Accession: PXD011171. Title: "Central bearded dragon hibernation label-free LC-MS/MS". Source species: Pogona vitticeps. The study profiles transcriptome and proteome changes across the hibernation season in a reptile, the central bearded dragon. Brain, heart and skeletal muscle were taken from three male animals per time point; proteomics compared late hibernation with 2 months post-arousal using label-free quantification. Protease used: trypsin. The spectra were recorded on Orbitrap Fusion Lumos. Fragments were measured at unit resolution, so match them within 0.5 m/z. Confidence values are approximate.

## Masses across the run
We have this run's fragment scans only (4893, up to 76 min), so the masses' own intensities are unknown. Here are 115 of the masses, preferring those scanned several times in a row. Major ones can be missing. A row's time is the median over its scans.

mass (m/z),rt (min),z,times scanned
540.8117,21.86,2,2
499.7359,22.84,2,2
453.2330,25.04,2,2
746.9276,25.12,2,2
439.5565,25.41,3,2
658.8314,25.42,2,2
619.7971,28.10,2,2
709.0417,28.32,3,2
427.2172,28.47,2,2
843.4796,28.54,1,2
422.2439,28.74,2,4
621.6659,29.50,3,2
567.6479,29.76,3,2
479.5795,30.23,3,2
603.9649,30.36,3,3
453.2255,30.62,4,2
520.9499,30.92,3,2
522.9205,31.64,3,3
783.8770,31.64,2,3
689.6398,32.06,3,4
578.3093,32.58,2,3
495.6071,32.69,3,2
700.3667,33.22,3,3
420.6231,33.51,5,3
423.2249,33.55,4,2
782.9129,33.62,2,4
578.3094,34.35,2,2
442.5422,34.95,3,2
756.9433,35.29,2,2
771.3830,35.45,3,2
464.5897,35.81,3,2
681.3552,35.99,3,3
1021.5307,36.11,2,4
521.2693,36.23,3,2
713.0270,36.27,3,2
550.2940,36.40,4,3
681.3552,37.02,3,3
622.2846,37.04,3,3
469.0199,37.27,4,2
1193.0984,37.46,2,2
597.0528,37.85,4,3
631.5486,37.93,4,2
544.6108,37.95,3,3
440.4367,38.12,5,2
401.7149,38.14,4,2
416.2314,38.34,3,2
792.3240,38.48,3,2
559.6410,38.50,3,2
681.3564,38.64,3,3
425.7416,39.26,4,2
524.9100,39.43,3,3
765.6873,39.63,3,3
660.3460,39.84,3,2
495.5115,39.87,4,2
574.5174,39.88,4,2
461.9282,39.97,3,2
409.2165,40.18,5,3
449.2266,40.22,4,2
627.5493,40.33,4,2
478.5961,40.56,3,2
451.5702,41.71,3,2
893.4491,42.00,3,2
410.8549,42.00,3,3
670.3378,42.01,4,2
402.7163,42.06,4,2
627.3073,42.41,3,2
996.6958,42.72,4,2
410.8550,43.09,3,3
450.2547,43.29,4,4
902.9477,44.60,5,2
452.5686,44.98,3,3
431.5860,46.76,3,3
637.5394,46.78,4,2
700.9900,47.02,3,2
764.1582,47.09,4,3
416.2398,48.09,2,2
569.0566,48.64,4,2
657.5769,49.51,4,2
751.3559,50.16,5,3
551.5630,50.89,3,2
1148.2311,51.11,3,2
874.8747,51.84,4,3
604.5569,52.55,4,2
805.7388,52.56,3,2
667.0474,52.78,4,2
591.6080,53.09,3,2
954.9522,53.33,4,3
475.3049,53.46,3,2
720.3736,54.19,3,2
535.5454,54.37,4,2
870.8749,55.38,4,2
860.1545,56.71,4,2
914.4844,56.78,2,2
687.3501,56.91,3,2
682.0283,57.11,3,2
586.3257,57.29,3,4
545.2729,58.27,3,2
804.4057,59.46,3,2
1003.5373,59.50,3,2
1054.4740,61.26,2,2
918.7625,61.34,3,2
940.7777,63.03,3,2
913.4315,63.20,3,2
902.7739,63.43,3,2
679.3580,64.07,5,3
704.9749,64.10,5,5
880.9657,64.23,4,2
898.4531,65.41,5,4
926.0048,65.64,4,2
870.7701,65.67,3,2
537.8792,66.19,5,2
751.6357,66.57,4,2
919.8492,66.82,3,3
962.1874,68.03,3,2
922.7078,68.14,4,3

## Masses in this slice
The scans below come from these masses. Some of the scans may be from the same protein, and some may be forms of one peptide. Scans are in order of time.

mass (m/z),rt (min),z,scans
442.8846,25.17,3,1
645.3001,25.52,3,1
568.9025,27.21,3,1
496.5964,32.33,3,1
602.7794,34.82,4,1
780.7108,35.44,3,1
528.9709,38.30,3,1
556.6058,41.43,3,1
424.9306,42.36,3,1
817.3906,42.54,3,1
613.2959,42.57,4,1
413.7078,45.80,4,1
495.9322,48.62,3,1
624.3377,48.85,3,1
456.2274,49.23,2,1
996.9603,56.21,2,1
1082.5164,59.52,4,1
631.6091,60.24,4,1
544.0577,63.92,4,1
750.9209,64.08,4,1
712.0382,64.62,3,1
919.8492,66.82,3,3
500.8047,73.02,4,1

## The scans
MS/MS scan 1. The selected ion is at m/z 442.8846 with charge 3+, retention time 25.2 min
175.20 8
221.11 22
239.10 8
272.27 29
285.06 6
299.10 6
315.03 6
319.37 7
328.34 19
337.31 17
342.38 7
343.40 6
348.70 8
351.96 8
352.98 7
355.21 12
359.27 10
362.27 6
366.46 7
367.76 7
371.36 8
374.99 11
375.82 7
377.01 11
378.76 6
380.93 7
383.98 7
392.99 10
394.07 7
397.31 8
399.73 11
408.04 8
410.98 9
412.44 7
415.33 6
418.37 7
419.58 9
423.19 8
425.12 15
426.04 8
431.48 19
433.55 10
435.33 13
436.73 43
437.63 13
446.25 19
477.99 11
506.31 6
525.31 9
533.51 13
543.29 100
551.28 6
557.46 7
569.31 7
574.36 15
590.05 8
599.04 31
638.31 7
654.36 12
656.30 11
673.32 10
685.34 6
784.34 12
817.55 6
Potential peptides: {"KHSSESQPSSPR": 0.99}
Source protein: Rho GTPase-activating protein 39 isoform X1 (ARHGAP39, A0ABM5GCZ6)
Identified fragments: y1 at 175.20, y2 or y5^2+ at 272.27, y3 at 359.27, b7^2+ at 392.99, b4-17 at 423.19, y8-18^2+ at 435.33, p-18^3+ at 436.73, y4 at 446.25, y5-18 at 525.31, y5 at 543.29, b5-18 at 551.28, b5 at 569.31, b6-18 at 638.31, y6-17 at 654.36, b6 at 656.30, b7 at 784.34

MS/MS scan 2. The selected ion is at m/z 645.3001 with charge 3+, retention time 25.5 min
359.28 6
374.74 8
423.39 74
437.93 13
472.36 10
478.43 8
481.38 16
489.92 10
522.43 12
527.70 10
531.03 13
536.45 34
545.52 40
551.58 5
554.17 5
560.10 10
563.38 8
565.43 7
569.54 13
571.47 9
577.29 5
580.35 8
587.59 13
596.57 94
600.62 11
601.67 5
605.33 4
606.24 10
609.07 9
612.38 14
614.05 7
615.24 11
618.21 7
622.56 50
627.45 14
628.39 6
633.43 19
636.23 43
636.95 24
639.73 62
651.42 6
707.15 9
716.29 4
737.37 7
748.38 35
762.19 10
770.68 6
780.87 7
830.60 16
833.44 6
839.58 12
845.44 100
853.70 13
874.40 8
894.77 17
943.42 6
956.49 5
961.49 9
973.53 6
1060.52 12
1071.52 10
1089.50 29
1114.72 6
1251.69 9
Potential peptides: {"AGQHQSAGHSQPPSSSGSAR": 0.99}
Source protein: 5'-nucleotidase domain-containing protein 2 (NT5DC2, A0ABM5FKD5)
Identified fragments: y8^2+ at 374.74, y9^2+ at 423.39, b9^2+ at 437.93, b10-18^2+ at 472.36, y10-18^2+ at 478.43, b10^2+ at 481.38, y11^2+ at 531.03, b11-18^2+ at 536.45, b11^2+ at 545.52, y17^3+ at 560.10, b19^3+ at 587.59, y7 at 651.42, y15^2+ at 707.15, b8 at 737.37, y8 at 748.38, y17-18^2+ at 830.60, y17^2+ at 839.58, y9 at 845.44, b9 at 874.40, b10-18 at 943.42, y10-17 at 956.49, b10 at 961.49, y10 at 973.53, y11 at 1060.52, b11-18 at 1071.52, b11 at 1089.50

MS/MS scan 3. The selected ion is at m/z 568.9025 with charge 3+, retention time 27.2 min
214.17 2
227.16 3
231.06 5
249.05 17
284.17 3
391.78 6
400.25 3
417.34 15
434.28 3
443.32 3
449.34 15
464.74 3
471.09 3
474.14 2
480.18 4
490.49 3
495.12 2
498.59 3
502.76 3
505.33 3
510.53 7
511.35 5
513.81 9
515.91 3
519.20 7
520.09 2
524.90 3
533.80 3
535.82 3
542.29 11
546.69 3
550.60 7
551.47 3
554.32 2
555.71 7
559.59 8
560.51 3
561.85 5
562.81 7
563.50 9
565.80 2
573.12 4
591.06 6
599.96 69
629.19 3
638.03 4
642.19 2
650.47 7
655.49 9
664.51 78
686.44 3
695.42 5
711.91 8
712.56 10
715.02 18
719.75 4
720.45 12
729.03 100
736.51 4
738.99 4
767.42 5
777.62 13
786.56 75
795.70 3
Potential peptides: not identified

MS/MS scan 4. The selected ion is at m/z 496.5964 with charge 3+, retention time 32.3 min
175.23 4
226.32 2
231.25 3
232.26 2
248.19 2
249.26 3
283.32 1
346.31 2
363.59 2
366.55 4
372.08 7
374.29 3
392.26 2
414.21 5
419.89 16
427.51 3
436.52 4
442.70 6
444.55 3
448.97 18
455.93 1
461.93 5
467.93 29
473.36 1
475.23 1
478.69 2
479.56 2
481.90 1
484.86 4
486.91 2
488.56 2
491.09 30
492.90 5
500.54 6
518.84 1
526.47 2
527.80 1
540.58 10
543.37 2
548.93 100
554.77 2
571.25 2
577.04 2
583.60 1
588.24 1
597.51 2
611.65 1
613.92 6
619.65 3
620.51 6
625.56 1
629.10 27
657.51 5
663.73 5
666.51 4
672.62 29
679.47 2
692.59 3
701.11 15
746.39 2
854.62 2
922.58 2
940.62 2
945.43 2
Potential peptides: {"SGSC(+57.02)PKEQAVLRR": 0.99}
Source protein: Ankyrin-2 isoform X3 (ANK2, A0ABM5GJK0)
Identified fragments: y1 at 175.23, y10^3+ at 419.89, y7^2+ at 436.52, y11^3+ at 448.97, y12^3+ at 467.93, y8^2+ at 500.54, y9^2+ at 548.93, y10^2+ at 629.10, b12^2+ at 657.51, y11^2+ at 672.62, y12^2+ at 701.11

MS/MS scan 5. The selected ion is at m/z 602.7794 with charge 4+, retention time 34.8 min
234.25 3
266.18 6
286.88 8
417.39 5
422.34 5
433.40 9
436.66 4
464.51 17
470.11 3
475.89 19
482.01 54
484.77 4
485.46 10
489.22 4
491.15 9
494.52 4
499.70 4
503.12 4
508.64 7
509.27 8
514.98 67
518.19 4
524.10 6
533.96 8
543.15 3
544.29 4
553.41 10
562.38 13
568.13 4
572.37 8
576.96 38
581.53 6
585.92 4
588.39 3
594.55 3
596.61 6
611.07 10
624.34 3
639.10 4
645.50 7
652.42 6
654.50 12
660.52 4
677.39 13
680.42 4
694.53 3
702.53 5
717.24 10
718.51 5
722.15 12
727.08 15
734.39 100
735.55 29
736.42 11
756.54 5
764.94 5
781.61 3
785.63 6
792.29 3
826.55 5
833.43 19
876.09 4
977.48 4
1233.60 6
Potential peptides: not identified

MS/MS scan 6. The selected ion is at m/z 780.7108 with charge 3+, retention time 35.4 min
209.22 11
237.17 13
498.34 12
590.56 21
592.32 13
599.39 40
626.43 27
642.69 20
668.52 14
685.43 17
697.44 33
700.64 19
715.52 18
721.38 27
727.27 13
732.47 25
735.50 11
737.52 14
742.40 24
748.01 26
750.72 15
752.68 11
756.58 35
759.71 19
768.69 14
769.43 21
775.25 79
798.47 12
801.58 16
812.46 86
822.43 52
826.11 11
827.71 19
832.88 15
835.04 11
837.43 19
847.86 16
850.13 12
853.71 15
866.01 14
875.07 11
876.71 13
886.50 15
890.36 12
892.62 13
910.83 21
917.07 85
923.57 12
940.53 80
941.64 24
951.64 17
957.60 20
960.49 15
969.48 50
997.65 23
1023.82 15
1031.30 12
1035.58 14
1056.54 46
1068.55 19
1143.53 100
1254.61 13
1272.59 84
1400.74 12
Potential peptides: {"NRNIQADQKESSFTETNTTR": 0.99}
Source protein: G-protein coupled receptor-associated protein LMBRD2 (LMBRD2, A0A6J0TWC1)
Identified fragments: b4 at 498.34, b10-18^2+ at 590.56, y5 at 592.32, b10^2+ at 599.39, b5 at 626.43, b6 at 697.44, y6 at 721.38, b14-18^2+ at 801.58, b7 at 812.46, y7 at 822.43, b15-18^2+ at 866.01, b15^2+ at 875.07, b8 at 940.53, b8 isotope at 941.64, y8 at 969.48, y18^2+ at 1035.58, y9 at 1056.54, b9 at 1068.55, y10 at 1143.53, y11-18 at 1254.61, y11 at 1272.59, y12 at 1400.74

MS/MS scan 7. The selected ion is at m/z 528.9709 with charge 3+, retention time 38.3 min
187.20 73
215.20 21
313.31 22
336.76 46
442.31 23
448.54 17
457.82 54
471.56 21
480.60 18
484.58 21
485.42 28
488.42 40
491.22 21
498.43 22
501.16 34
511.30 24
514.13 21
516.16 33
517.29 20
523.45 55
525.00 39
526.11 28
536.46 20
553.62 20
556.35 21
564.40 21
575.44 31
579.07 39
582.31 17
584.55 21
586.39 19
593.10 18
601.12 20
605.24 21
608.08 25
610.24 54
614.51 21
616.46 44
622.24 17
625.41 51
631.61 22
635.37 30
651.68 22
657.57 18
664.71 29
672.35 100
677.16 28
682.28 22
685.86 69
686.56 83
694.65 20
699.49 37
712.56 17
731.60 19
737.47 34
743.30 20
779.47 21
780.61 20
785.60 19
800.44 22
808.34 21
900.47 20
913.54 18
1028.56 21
Potential peptides: {"DVTLKKDLPTQQAK": 0.99}
Source protein: Ankyrin-2 isoform X3 (ANK2, A0ABM5GJK0)
Identified fragments: a2 at 187.20, b2 at 215.20, y6^2+ at 336.76, b8-18^2+ at 448.54, b13^3+ at 480.60, p-18^3+ at 523.45, b10^2+ at 556.35, y5 at 575.44, y10^2+ at 579.07, y11^2+ at 635.37, y6 at 672.35, y12^2+ at 685.86, y7 at 785.60, b7 at 800.44, y8 at 900.47, b8 at 913.54, y9 at 1028.56

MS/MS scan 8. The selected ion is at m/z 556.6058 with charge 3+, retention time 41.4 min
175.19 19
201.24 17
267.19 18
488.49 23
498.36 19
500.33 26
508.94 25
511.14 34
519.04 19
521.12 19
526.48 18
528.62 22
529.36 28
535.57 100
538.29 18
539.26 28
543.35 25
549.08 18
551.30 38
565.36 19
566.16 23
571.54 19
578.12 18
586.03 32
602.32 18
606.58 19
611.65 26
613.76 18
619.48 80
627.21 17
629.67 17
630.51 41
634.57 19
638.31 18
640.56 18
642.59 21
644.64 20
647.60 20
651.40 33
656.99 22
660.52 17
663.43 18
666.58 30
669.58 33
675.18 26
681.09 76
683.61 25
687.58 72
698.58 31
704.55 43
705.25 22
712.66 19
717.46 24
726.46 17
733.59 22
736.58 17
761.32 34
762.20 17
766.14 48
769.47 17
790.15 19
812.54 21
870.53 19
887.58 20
Potential peptides: {"M(+15.99)FDELEQEAKQKR": 0.99}
Source protein: Ankyrin-2 isoform X3 (ANK2, A0ABM5GJK0)
Identified fragments: y1 at 175.19, a2 at 267.19, y8^2+ at 508.94, b4-18 at 521.12, b4 at 539.26, y9^2+ at 565.36, b10^2+ at 619.48, y5 at 630.51, b11^2+ at 683.61, y11^2+ at 687.58, y12^2+ at 761.32, y7 at 887.58

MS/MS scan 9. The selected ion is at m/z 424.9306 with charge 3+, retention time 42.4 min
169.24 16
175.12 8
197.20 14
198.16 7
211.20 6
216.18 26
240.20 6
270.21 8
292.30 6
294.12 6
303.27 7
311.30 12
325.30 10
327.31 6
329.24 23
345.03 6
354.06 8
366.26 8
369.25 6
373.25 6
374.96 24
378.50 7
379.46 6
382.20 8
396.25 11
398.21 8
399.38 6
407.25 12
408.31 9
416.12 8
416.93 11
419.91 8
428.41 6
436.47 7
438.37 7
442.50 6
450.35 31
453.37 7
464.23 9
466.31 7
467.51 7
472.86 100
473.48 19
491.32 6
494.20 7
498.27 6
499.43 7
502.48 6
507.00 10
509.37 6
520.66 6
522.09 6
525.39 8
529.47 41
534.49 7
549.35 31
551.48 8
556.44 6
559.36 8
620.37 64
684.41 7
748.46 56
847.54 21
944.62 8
Potential peptides: {"SKIPVKAVFQR": 0.99}
Source protein: Ankyrin-2 isoform X3 (ANK2, A0ABM5GJK0)
Identified fragments: y1 at 175.12, b2 at 216.18, y2 at 303.27, b6^2+ at 327.31, b3 at 329.24, y6^2+ at 374.96, y10^3+ at 396.25, y3 at 450.35, y8^2+ at 472.86, b5 at 525.39, y9^2+ at 529.47, y4 at 549.35, y5 at 620.37, y6 at 748.46, y7 at 847.54, y8 at 944.62

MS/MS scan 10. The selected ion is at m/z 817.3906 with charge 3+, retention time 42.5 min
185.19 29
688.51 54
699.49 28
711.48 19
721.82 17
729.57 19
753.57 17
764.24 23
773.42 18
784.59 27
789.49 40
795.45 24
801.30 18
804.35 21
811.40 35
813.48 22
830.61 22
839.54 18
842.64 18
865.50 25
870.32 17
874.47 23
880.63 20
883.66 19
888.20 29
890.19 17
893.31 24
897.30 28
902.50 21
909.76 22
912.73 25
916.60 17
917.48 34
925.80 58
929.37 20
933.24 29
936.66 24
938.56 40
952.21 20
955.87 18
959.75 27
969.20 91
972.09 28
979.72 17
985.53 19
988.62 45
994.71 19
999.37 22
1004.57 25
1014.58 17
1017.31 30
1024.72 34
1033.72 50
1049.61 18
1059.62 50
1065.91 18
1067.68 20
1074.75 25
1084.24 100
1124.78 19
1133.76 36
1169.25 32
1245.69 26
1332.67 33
Potential peptides: {"IAVTESGATC(+57.02)QSWAAQTPHAHAR": 0.99}
Source protein: Plasminogen (LOC110087374, A0ABM5FZ67)
Identified fragments: b2 at 185.19, y6 at 688.51, b8-18 at 711.48, b8 at 729.57, y7 at 789.49, b9 at 830.61, y16^2+ at 897.30, y17-18^2+ at 916.60, y8 at 917.48, y17^2+ at 925.80, y18^2+ at 969.20, y9 at 988.62, b19^2+ at 999.37, y19-18^2+ at 1024.72, y19^2+ at 1033.72, y10 at 1059.62, y20^2+ at 1084.24, y21^2+ at 1133.76, y22^2+ at 1169.25, y11 at 1245.69, y12 at 1332.67

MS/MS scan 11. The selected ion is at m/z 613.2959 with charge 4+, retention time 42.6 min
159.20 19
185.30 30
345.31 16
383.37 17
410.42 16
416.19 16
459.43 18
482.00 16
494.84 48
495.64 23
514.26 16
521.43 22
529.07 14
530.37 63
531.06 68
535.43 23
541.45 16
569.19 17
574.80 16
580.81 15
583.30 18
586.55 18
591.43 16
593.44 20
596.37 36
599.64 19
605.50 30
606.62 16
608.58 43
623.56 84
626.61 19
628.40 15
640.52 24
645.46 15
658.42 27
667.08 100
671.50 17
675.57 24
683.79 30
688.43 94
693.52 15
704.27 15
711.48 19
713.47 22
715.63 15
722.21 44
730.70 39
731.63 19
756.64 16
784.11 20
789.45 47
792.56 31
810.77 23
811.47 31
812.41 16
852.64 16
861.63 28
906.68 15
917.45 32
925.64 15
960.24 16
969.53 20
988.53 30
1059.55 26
The same neutral mass as scan 10, in a different charge state and at about the same time. Shared peaks include scan 10's b2, y6, y7, y8, y9, y10 and y17^2+.
Potential peptides: {"IAVTESGATC(+57.02)QSWAAQTPHAHAR": 0.99}
Source protein: Plasminogen (LOC110087374, A0ABM5FZ67)
Identified fragments: imm. W at 159.20, b2 at 185.30, y3 at 383.37, y8^2+ at 459.43, y9^2+ at 494.84, b5 at 514.26, y10^2+ at 530.37, b6-18 at 583.30, y5 at 591.43, y11^2+ at 623.56, b7 at 658.42, y12^2+ at 667.08, y6 at 688.43, b8-18 at 711.48, y13^2+ at 730.70, y7 at 789.45, y14^2+ at 810.77, y15^2+ at 861.63, y8 at 917.45, y17^2+ at 925.64, y9 at 988.53, y10 at 1059.55

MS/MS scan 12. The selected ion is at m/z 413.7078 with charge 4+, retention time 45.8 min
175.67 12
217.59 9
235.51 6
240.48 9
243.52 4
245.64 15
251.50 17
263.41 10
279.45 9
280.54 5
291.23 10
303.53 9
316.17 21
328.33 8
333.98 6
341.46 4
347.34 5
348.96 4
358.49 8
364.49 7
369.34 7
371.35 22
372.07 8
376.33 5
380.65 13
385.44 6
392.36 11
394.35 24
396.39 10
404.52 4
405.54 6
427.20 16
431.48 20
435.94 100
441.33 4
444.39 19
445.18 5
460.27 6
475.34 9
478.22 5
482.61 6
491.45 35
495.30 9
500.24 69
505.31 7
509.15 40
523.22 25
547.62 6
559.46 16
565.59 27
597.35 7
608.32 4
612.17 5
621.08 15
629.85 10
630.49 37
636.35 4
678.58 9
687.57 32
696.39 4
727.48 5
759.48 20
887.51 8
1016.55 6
Relative to scan 8, the neutral mass is about 15.99 Da lighter. Shared peaks include that scan's y5, y7, y8^2+, y9^2+ and y11^2+. Shifted by that mass: scan 8's b4 to 523.22.
Potential peptides: {"MFDELEQEAKQKR": 0.99}
Source protein: Ankyrin-2 isoform X3 (ANK2, A0ABM5GJK0)
Identified fragments: y6-18^2+ or y9-18^3+ at 371.35, y6^2+ at 380.65, b3 at 394.35, y3 at 431.48, y7^2+ at 444.39, a4 at 495.30, b4-18 at 505.31, y8^2+ at 509.15, b4 at 523.22, y4 at 559.46, y9^2+ at 565.59, a5 at 608.32, y10-18^2+ at 621.08, y10^2+ at 629.85, y5 at 630.49, b5 at 636.35, y11-18^2+ at 678.58, y11^2+ at 687.57, y6 at 759.48, y7 at 887.51, y8 at 1016.55

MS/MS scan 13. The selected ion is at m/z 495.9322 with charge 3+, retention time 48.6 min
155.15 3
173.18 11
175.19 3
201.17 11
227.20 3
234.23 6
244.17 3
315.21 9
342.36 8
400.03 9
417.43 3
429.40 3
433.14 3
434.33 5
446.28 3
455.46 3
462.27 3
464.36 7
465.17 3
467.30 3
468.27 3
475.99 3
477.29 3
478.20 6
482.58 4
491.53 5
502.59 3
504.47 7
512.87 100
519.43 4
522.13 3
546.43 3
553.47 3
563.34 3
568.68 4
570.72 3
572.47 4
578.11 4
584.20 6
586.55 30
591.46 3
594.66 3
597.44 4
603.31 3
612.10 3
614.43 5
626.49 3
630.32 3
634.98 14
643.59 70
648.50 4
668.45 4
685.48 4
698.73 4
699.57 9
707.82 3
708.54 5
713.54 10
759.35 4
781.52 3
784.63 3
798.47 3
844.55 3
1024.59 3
Potential peptides: {"AENFPELAPVRSR": 0.99}
Source protein: Ankyrin-2 isoform X3 (ANK2, A0ABM5GJK0)
Identified fragments: a2 at 173.18, y1 at 175.19, b2 at 201.17, y2-18 at 244.17, b3 at 315.21, y7^2+ at 400.03, b4 at 462.27, y8^2+ at 464.36, y9^2+ at 512.87, y10^2+ at 586.55, y5 at 614.43, y11^2+ at 643.59, y6 at 685.48, y7 at 798.47, y9 at 1024.59

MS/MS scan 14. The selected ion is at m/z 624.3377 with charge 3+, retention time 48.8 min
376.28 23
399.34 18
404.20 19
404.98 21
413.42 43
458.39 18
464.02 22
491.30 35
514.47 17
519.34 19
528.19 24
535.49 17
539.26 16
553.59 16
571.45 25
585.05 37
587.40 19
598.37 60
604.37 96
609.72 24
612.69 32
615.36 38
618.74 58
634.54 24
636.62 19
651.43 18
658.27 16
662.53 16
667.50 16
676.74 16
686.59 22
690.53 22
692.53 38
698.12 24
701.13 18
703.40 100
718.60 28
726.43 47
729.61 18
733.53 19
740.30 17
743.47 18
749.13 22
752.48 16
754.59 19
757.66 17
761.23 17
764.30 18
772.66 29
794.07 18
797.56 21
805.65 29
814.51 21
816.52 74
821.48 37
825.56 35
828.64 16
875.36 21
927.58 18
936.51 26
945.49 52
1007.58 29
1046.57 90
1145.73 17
Potential peptides: {"NRTPEKVTELVLDNSR": 0.99}
Source protein: Acidic leucine-rich nuclear phosphoprotein 32 family member (ANP32E, A0A6J0U6F7)
Identified fragments: y3 at 376.28, b7^2+ at 413.42, b8^2+ at 464.02, y4 at 491.30, b9-18^2+ at 519.34, b10^2+ at 585.05, b5 at 598.37, y5 at 604.37, p-18^3+ at 618.74, b11^2+ at 634.54, y6 at 703.40, b6 at 726.43, a7 at 797.56, b14^2+ at 805.65, y7 at 816.52, b7 at 825.56, y8 at 945.49, y9 at 1046.57, y10 at 1145.73

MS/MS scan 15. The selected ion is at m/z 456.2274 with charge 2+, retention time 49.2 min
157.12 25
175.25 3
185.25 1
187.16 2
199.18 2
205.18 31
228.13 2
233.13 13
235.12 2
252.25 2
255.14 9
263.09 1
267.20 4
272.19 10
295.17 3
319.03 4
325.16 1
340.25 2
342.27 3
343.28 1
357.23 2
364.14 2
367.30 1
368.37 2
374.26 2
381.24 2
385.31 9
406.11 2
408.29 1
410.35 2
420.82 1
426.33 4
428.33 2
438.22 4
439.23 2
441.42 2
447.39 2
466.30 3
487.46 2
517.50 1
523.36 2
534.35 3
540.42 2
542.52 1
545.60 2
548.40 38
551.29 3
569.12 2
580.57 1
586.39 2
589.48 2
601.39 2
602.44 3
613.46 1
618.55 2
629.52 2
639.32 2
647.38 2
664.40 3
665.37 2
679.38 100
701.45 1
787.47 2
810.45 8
Potential peptides: {"TMMYIPR": 0.99}
Source protein: Cytochrome c oxidase subunit 4 (COX4I1, A0ABM5EUH3)
Identified fragments: y1-18 at 157.12, y1 at 175.25, a2 at 205.18, b2 at 233.13, y2-17 at 255.14, y2 at 272.19, b3 at 364.14, y3 at 385.31, y4 at 548.40, y5 at 679.38, y6 at 810.45

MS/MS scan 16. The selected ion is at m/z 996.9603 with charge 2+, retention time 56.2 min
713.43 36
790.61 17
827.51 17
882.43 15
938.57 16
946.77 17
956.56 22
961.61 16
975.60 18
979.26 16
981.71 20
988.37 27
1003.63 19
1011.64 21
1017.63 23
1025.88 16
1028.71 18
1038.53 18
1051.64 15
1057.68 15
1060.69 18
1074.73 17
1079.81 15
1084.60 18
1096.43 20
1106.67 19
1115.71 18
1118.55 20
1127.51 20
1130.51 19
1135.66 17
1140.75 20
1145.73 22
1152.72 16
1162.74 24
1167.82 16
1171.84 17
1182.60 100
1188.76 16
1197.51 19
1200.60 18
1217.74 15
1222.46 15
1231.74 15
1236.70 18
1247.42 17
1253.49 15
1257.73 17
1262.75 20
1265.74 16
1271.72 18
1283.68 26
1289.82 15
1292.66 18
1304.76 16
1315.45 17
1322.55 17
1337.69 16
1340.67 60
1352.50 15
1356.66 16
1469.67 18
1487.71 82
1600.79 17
Potential peptides: {"M(+15.99)ASSIFGTPEENPPSWAR": 0.90}
Source protein: Jupiter microtubule associated homolog 1 (JPT1, A0A6J0UMN9)
Identified fragments: y6 at 713.43, y7 at 827.51, y8 at 956.56, y10 at 1182.60, y11 at 1283.68, y12 at 1340.67, y13 at 1487.71, y14 at 1600.79

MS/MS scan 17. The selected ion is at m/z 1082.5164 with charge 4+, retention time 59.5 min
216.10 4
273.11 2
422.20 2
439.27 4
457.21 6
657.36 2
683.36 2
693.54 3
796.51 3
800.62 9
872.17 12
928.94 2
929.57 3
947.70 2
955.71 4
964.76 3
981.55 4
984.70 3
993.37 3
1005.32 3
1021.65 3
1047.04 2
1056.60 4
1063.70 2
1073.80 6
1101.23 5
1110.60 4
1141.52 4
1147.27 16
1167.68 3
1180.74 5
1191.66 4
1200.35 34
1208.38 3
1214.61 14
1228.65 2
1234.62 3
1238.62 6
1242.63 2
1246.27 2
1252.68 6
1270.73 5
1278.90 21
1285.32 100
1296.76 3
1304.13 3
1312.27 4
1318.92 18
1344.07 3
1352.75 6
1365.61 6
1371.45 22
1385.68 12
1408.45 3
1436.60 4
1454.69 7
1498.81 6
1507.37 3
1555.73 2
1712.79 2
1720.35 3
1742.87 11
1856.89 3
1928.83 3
Potential peptides: {"SQGTTPDTTPARTPTEEGTPTSEQNPFLFQEGKLFEMTR": 0.99}
Source protein: Ankyrin-2 isoform X3 (ANK2, A0ABM5GJK0)
Identified fragments: b2 at 216.10, b3 at 273.11, b5-18 at 457.21, y5 at 683.36, y11^2+ at 693.54, y6 at 796.51, y20^3+ at 800.62, y14^2+ at 872.17, y15^2+ at 928.94, y8 at 981.55, y18^2+ at 1101.23, y9 at 1110.60, y30^3+ at 1147.27, y20^2+ at 1200.35, y32^3+ at 1214.61, y10 at 1238.62, y22^2+ or y34-18^3+ at 1278.90, y34^3+ at 1285.32, y35^3+ at 1318.92, y37^3+ at 1371.45, y11 at 1385.68, y12 at 1498.81, y26^2+ at 1507.37, y14 at 1742.87, y15 at 1856.89, b19 at 1928.83

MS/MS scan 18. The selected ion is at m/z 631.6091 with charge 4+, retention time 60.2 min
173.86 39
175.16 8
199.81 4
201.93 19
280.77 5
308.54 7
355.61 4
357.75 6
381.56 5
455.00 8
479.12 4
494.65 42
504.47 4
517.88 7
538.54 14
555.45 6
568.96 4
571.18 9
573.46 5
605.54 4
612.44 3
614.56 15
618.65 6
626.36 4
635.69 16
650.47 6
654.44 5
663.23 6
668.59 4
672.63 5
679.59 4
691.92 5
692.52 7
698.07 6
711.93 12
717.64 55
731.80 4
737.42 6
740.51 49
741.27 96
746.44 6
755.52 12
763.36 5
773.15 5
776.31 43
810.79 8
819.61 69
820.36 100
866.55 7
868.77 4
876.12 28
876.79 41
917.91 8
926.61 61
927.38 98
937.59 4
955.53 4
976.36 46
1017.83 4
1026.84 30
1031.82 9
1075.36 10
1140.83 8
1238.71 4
Potential peptides: {"SLSSPTVTLSAPLEALVKDSPVRR": 0.99}
Source protein: HECT-type E3 ubiquitin transferase (NEDD4L, A0ABM5FU99)
Identified fragments: y1 at 175.16, b6-18 at 555.45, y10^2+ or b12^2+ at 571.18, b6 at 573.46, y5 at 614.56, y11^2+ at 635.69, b7-18 at 654.44, b7 at 672.63, y12^2+ at 691.92, y13^2+ at 740.51, b8-18 at 755.52, y14^2+ at 776.31, y15^2+ at 819.61, y16^2+ at 876.12, y17^2+ at 926.61, y18^2+ at 976.36, y19^2+ at 1026.84, y20^2+ at 1075.36, y10 at 1140.83

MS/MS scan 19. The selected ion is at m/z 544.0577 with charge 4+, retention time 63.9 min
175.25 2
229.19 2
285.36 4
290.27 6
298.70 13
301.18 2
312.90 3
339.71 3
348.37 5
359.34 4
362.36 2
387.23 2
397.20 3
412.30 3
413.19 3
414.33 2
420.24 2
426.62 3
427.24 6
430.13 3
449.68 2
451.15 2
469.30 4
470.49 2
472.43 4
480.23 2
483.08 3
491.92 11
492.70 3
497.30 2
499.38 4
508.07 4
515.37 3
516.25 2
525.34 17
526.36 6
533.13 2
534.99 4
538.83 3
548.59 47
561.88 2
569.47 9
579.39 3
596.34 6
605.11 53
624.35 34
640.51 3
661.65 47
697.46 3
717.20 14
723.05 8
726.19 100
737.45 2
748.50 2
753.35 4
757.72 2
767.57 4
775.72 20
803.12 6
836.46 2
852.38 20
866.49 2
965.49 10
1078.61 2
Potential peptides: {"SGHDQVVELLLERGAPLLAR": 0.99}
Source protein: Ankyrin-2 isoform X3 (ANK2, A0ABM5GJK0)
Identified fragments: y2-17 at 229.19, y3 at 359.34, b7^2+ at 362.36, b4 at 397.20, y4 at 472.43, y9^2+ at 491.92, a5 at 497.30, b5 at 525.34, b5 isotope at 526.36, y10^2+ at 548.59, y5 at 569.47, y11^2+ at 605.11, b6 at 624.35, y6 at 640.51, y12^2+ at 661.65, y7 at 697.46, y13-18^2+ at 717.20, y13^2+ at 726.19, y14^2+ at 775.72, b15^2+ at 803.12, b8 at 852.38, b9 at 965.49, b10 at 1078.61

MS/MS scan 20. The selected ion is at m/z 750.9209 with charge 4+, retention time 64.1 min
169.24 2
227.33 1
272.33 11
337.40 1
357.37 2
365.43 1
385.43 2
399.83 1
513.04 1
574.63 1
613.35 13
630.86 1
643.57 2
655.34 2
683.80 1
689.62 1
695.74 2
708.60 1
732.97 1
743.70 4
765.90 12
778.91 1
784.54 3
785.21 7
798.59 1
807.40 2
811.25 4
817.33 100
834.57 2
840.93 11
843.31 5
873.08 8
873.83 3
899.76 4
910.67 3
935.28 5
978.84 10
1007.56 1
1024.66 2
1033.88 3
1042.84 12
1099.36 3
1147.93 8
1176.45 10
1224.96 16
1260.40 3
Potential peptides: {"TGIIPAPGPIQSAIAKAENFPELAPVRSR": 0.99}
Source protein: Ankyrin-2 isoform X3 (ANK2, A0ABM5GJK0)
Identified fragments: b3 at 272.33, y11^2+ at 643.57, y13^2+ at 743.70, y21^3+ at 765.90, y22^3+ at 784.54, b17-18^2+ at 785.21, y14^2+ at 807.40, y24^3+ at 840.93, y15^2+ at 843.31, y25^3+ at 873.08, y16^2+ at 899.76, y17^2+ at 935.28, y18^2+ at 978.84, y19^2+ at 1042.84, y20^2+ at 1099.36, y21^2+ at 1147.93, y22^2+ at 1176.45, y23^2+ at 1224.96, y24^2+ at 1260.40

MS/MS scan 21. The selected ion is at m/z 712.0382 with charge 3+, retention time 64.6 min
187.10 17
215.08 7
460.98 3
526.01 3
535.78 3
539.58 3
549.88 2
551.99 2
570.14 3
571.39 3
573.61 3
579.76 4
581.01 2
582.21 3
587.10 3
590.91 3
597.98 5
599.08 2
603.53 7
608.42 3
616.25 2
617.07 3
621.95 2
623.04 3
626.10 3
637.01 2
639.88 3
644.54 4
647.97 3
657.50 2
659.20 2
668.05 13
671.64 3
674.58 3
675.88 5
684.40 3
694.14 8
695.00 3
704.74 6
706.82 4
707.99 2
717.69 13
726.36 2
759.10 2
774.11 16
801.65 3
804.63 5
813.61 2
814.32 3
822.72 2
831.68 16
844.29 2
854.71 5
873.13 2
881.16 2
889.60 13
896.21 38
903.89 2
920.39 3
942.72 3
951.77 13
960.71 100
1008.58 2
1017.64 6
Potential peptides: {"TLEEDLVEERFEAVVLSR": 0.99}
Source protein: Ankyrin-2 isoform X3 (ANK2, A0ABM5GJK0)
Identified fragments: a2 at 187.10, y5 at 573.61, y10^2+ at 603.53, y6 at 644.54, y11^2+ at 668.05, y12^2+ at 717.69, y13^2+ at 774.11, y14^2+ at 831.68, y15^2+ at 896.21, y16-18^2+ at 951.77, y16^2+ at 960.71

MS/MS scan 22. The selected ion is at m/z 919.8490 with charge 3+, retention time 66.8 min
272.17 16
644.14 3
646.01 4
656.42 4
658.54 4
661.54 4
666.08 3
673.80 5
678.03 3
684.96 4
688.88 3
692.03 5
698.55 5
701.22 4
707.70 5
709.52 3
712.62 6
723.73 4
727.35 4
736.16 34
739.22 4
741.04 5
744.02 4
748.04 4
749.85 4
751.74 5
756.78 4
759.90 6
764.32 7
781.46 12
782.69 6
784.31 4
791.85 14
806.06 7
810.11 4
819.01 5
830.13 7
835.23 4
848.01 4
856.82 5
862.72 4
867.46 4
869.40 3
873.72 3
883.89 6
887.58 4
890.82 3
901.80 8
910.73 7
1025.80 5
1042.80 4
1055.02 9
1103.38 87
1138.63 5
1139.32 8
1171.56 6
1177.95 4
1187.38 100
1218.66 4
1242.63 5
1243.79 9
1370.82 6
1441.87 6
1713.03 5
Relative to scan 20, this peptide measures about 243.13 Da lighter. The peaks in common include scan 20's b3. Shifted by that mass, divided by the ion's charge: that scan's y22^2+ to 1055.02 (y20^2+ here), y23^2+ to 1103.38 (y21^2+ here), y24^2+ to 1138.63 (y22^2+ here), y25^3+ to 791.85 (y23^3+ here).
Potential peptides: {"TGIIPAPGPIQSAIAKAENFPELAPVR": 0.99}
Source protein: Ankyrin-2 isoform X3 (ANK2, A0ABM5GJK0)
Identified fragments: b3 at 272.17, y21^3+ at 736.16, y7 at 781.46, y23^3+ at 791.85, y20^2+ at 1055.02, y21^2+ at 1103.38, y22^2+ at 1138.63, y10 at 1171.56, y23^2+ at 1187.38, y24^2+ at 1243.79, y13 at 1441.87, y16 at 1713.03

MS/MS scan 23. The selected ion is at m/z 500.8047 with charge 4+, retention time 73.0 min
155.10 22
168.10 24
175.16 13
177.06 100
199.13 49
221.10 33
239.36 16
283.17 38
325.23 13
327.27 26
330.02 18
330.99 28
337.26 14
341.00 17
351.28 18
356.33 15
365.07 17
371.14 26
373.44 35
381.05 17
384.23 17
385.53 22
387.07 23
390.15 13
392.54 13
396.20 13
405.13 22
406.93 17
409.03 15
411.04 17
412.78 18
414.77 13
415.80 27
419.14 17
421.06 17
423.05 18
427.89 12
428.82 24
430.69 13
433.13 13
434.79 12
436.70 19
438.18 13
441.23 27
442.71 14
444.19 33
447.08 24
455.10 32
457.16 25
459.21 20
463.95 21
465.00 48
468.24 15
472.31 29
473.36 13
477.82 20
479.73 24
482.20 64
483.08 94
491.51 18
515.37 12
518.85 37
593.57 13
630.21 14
Potential peptides: unassigned

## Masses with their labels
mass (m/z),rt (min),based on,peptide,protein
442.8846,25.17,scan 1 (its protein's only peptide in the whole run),KHSSESQPSSPR,ARHGAP39 (rests on one peptide)
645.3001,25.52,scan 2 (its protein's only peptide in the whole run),AGQHQSAGHSQPPSSSGSAR,NT5DC2 (rests on one peptide)
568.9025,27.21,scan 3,unassigned,-
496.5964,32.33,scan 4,SGSC(+57.02)PKEQAVLRR,ANK2
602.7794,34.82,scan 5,unassigned,-
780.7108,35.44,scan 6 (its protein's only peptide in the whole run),NRNIQADQKESSFTETNTTR,LMBRD2 (rests on one peptide)
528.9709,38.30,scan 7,DVTLKKDLPTQQAK,ANK2
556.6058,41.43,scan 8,M(+15.99)FDELEQEAKQKR,ANK2
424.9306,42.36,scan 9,SKIPVKAVFQR,ANK2
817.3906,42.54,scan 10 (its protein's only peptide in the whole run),IAVTESGATC(+57.02)QSWAAQTPHAHAR,Plasminogen (A0ABM5FZ67) (rests on one peptide)
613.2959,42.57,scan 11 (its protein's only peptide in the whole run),IAVTESGATC(+57.02)QSWAAQTPHAHAR,Plasminogen (A0ABM5FZ67) (rests on one peptide)
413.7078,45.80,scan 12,MFDELEQEAKQKR,ANK2
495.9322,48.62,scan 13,AENFPELAPVRSR,ANK2
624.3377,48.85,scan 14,NRTPEKVTELVLDNSR,ANP32E
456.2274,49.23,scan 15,TMMYIPR,COX4I1
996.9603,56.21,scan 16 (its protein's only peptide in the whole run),M(+15.99)ASSIFGTPEENPPSWAR,JPT1 (rests on one peptide)
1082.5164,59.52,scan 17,SQGTTPDTTPARTPTEEGTPTSEQNPFLFQEGKLFEMTR,ANK2
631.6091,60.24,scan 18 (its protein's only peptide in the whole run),SLSSPTVTLSAPLEALVKDSPVRR,NEDD4L (rests on one peptide)
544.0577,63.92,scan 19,SGHDQVVELLLERGAPLLAR,ANK2
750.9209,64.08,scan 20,TGIIPAPGPIQSAIAKAENFPELAPVRSR,ANK2
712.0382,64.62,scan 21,TLEEDLVEERFEAVVLSR,ANK2
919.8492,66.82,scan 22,TGIIPAPGPIQSAIAKAENFPELAPVR,ANK2
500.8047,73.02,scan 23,unassigned,-

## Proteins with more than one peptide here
- Scans 4, 7, 8, 9, 12, 13, 17, 19, 20, 21 and 22: 10 peptides of Ankyrin-2 isoform X3 (ANK2, A0ABM5GJK0). These scans cover residues 322-341, 1625-1637, 1714-1731, 2059-2072, 2432-2460, 2555-2567, 3063-3101 and 3334-3344 of its 4127 residues.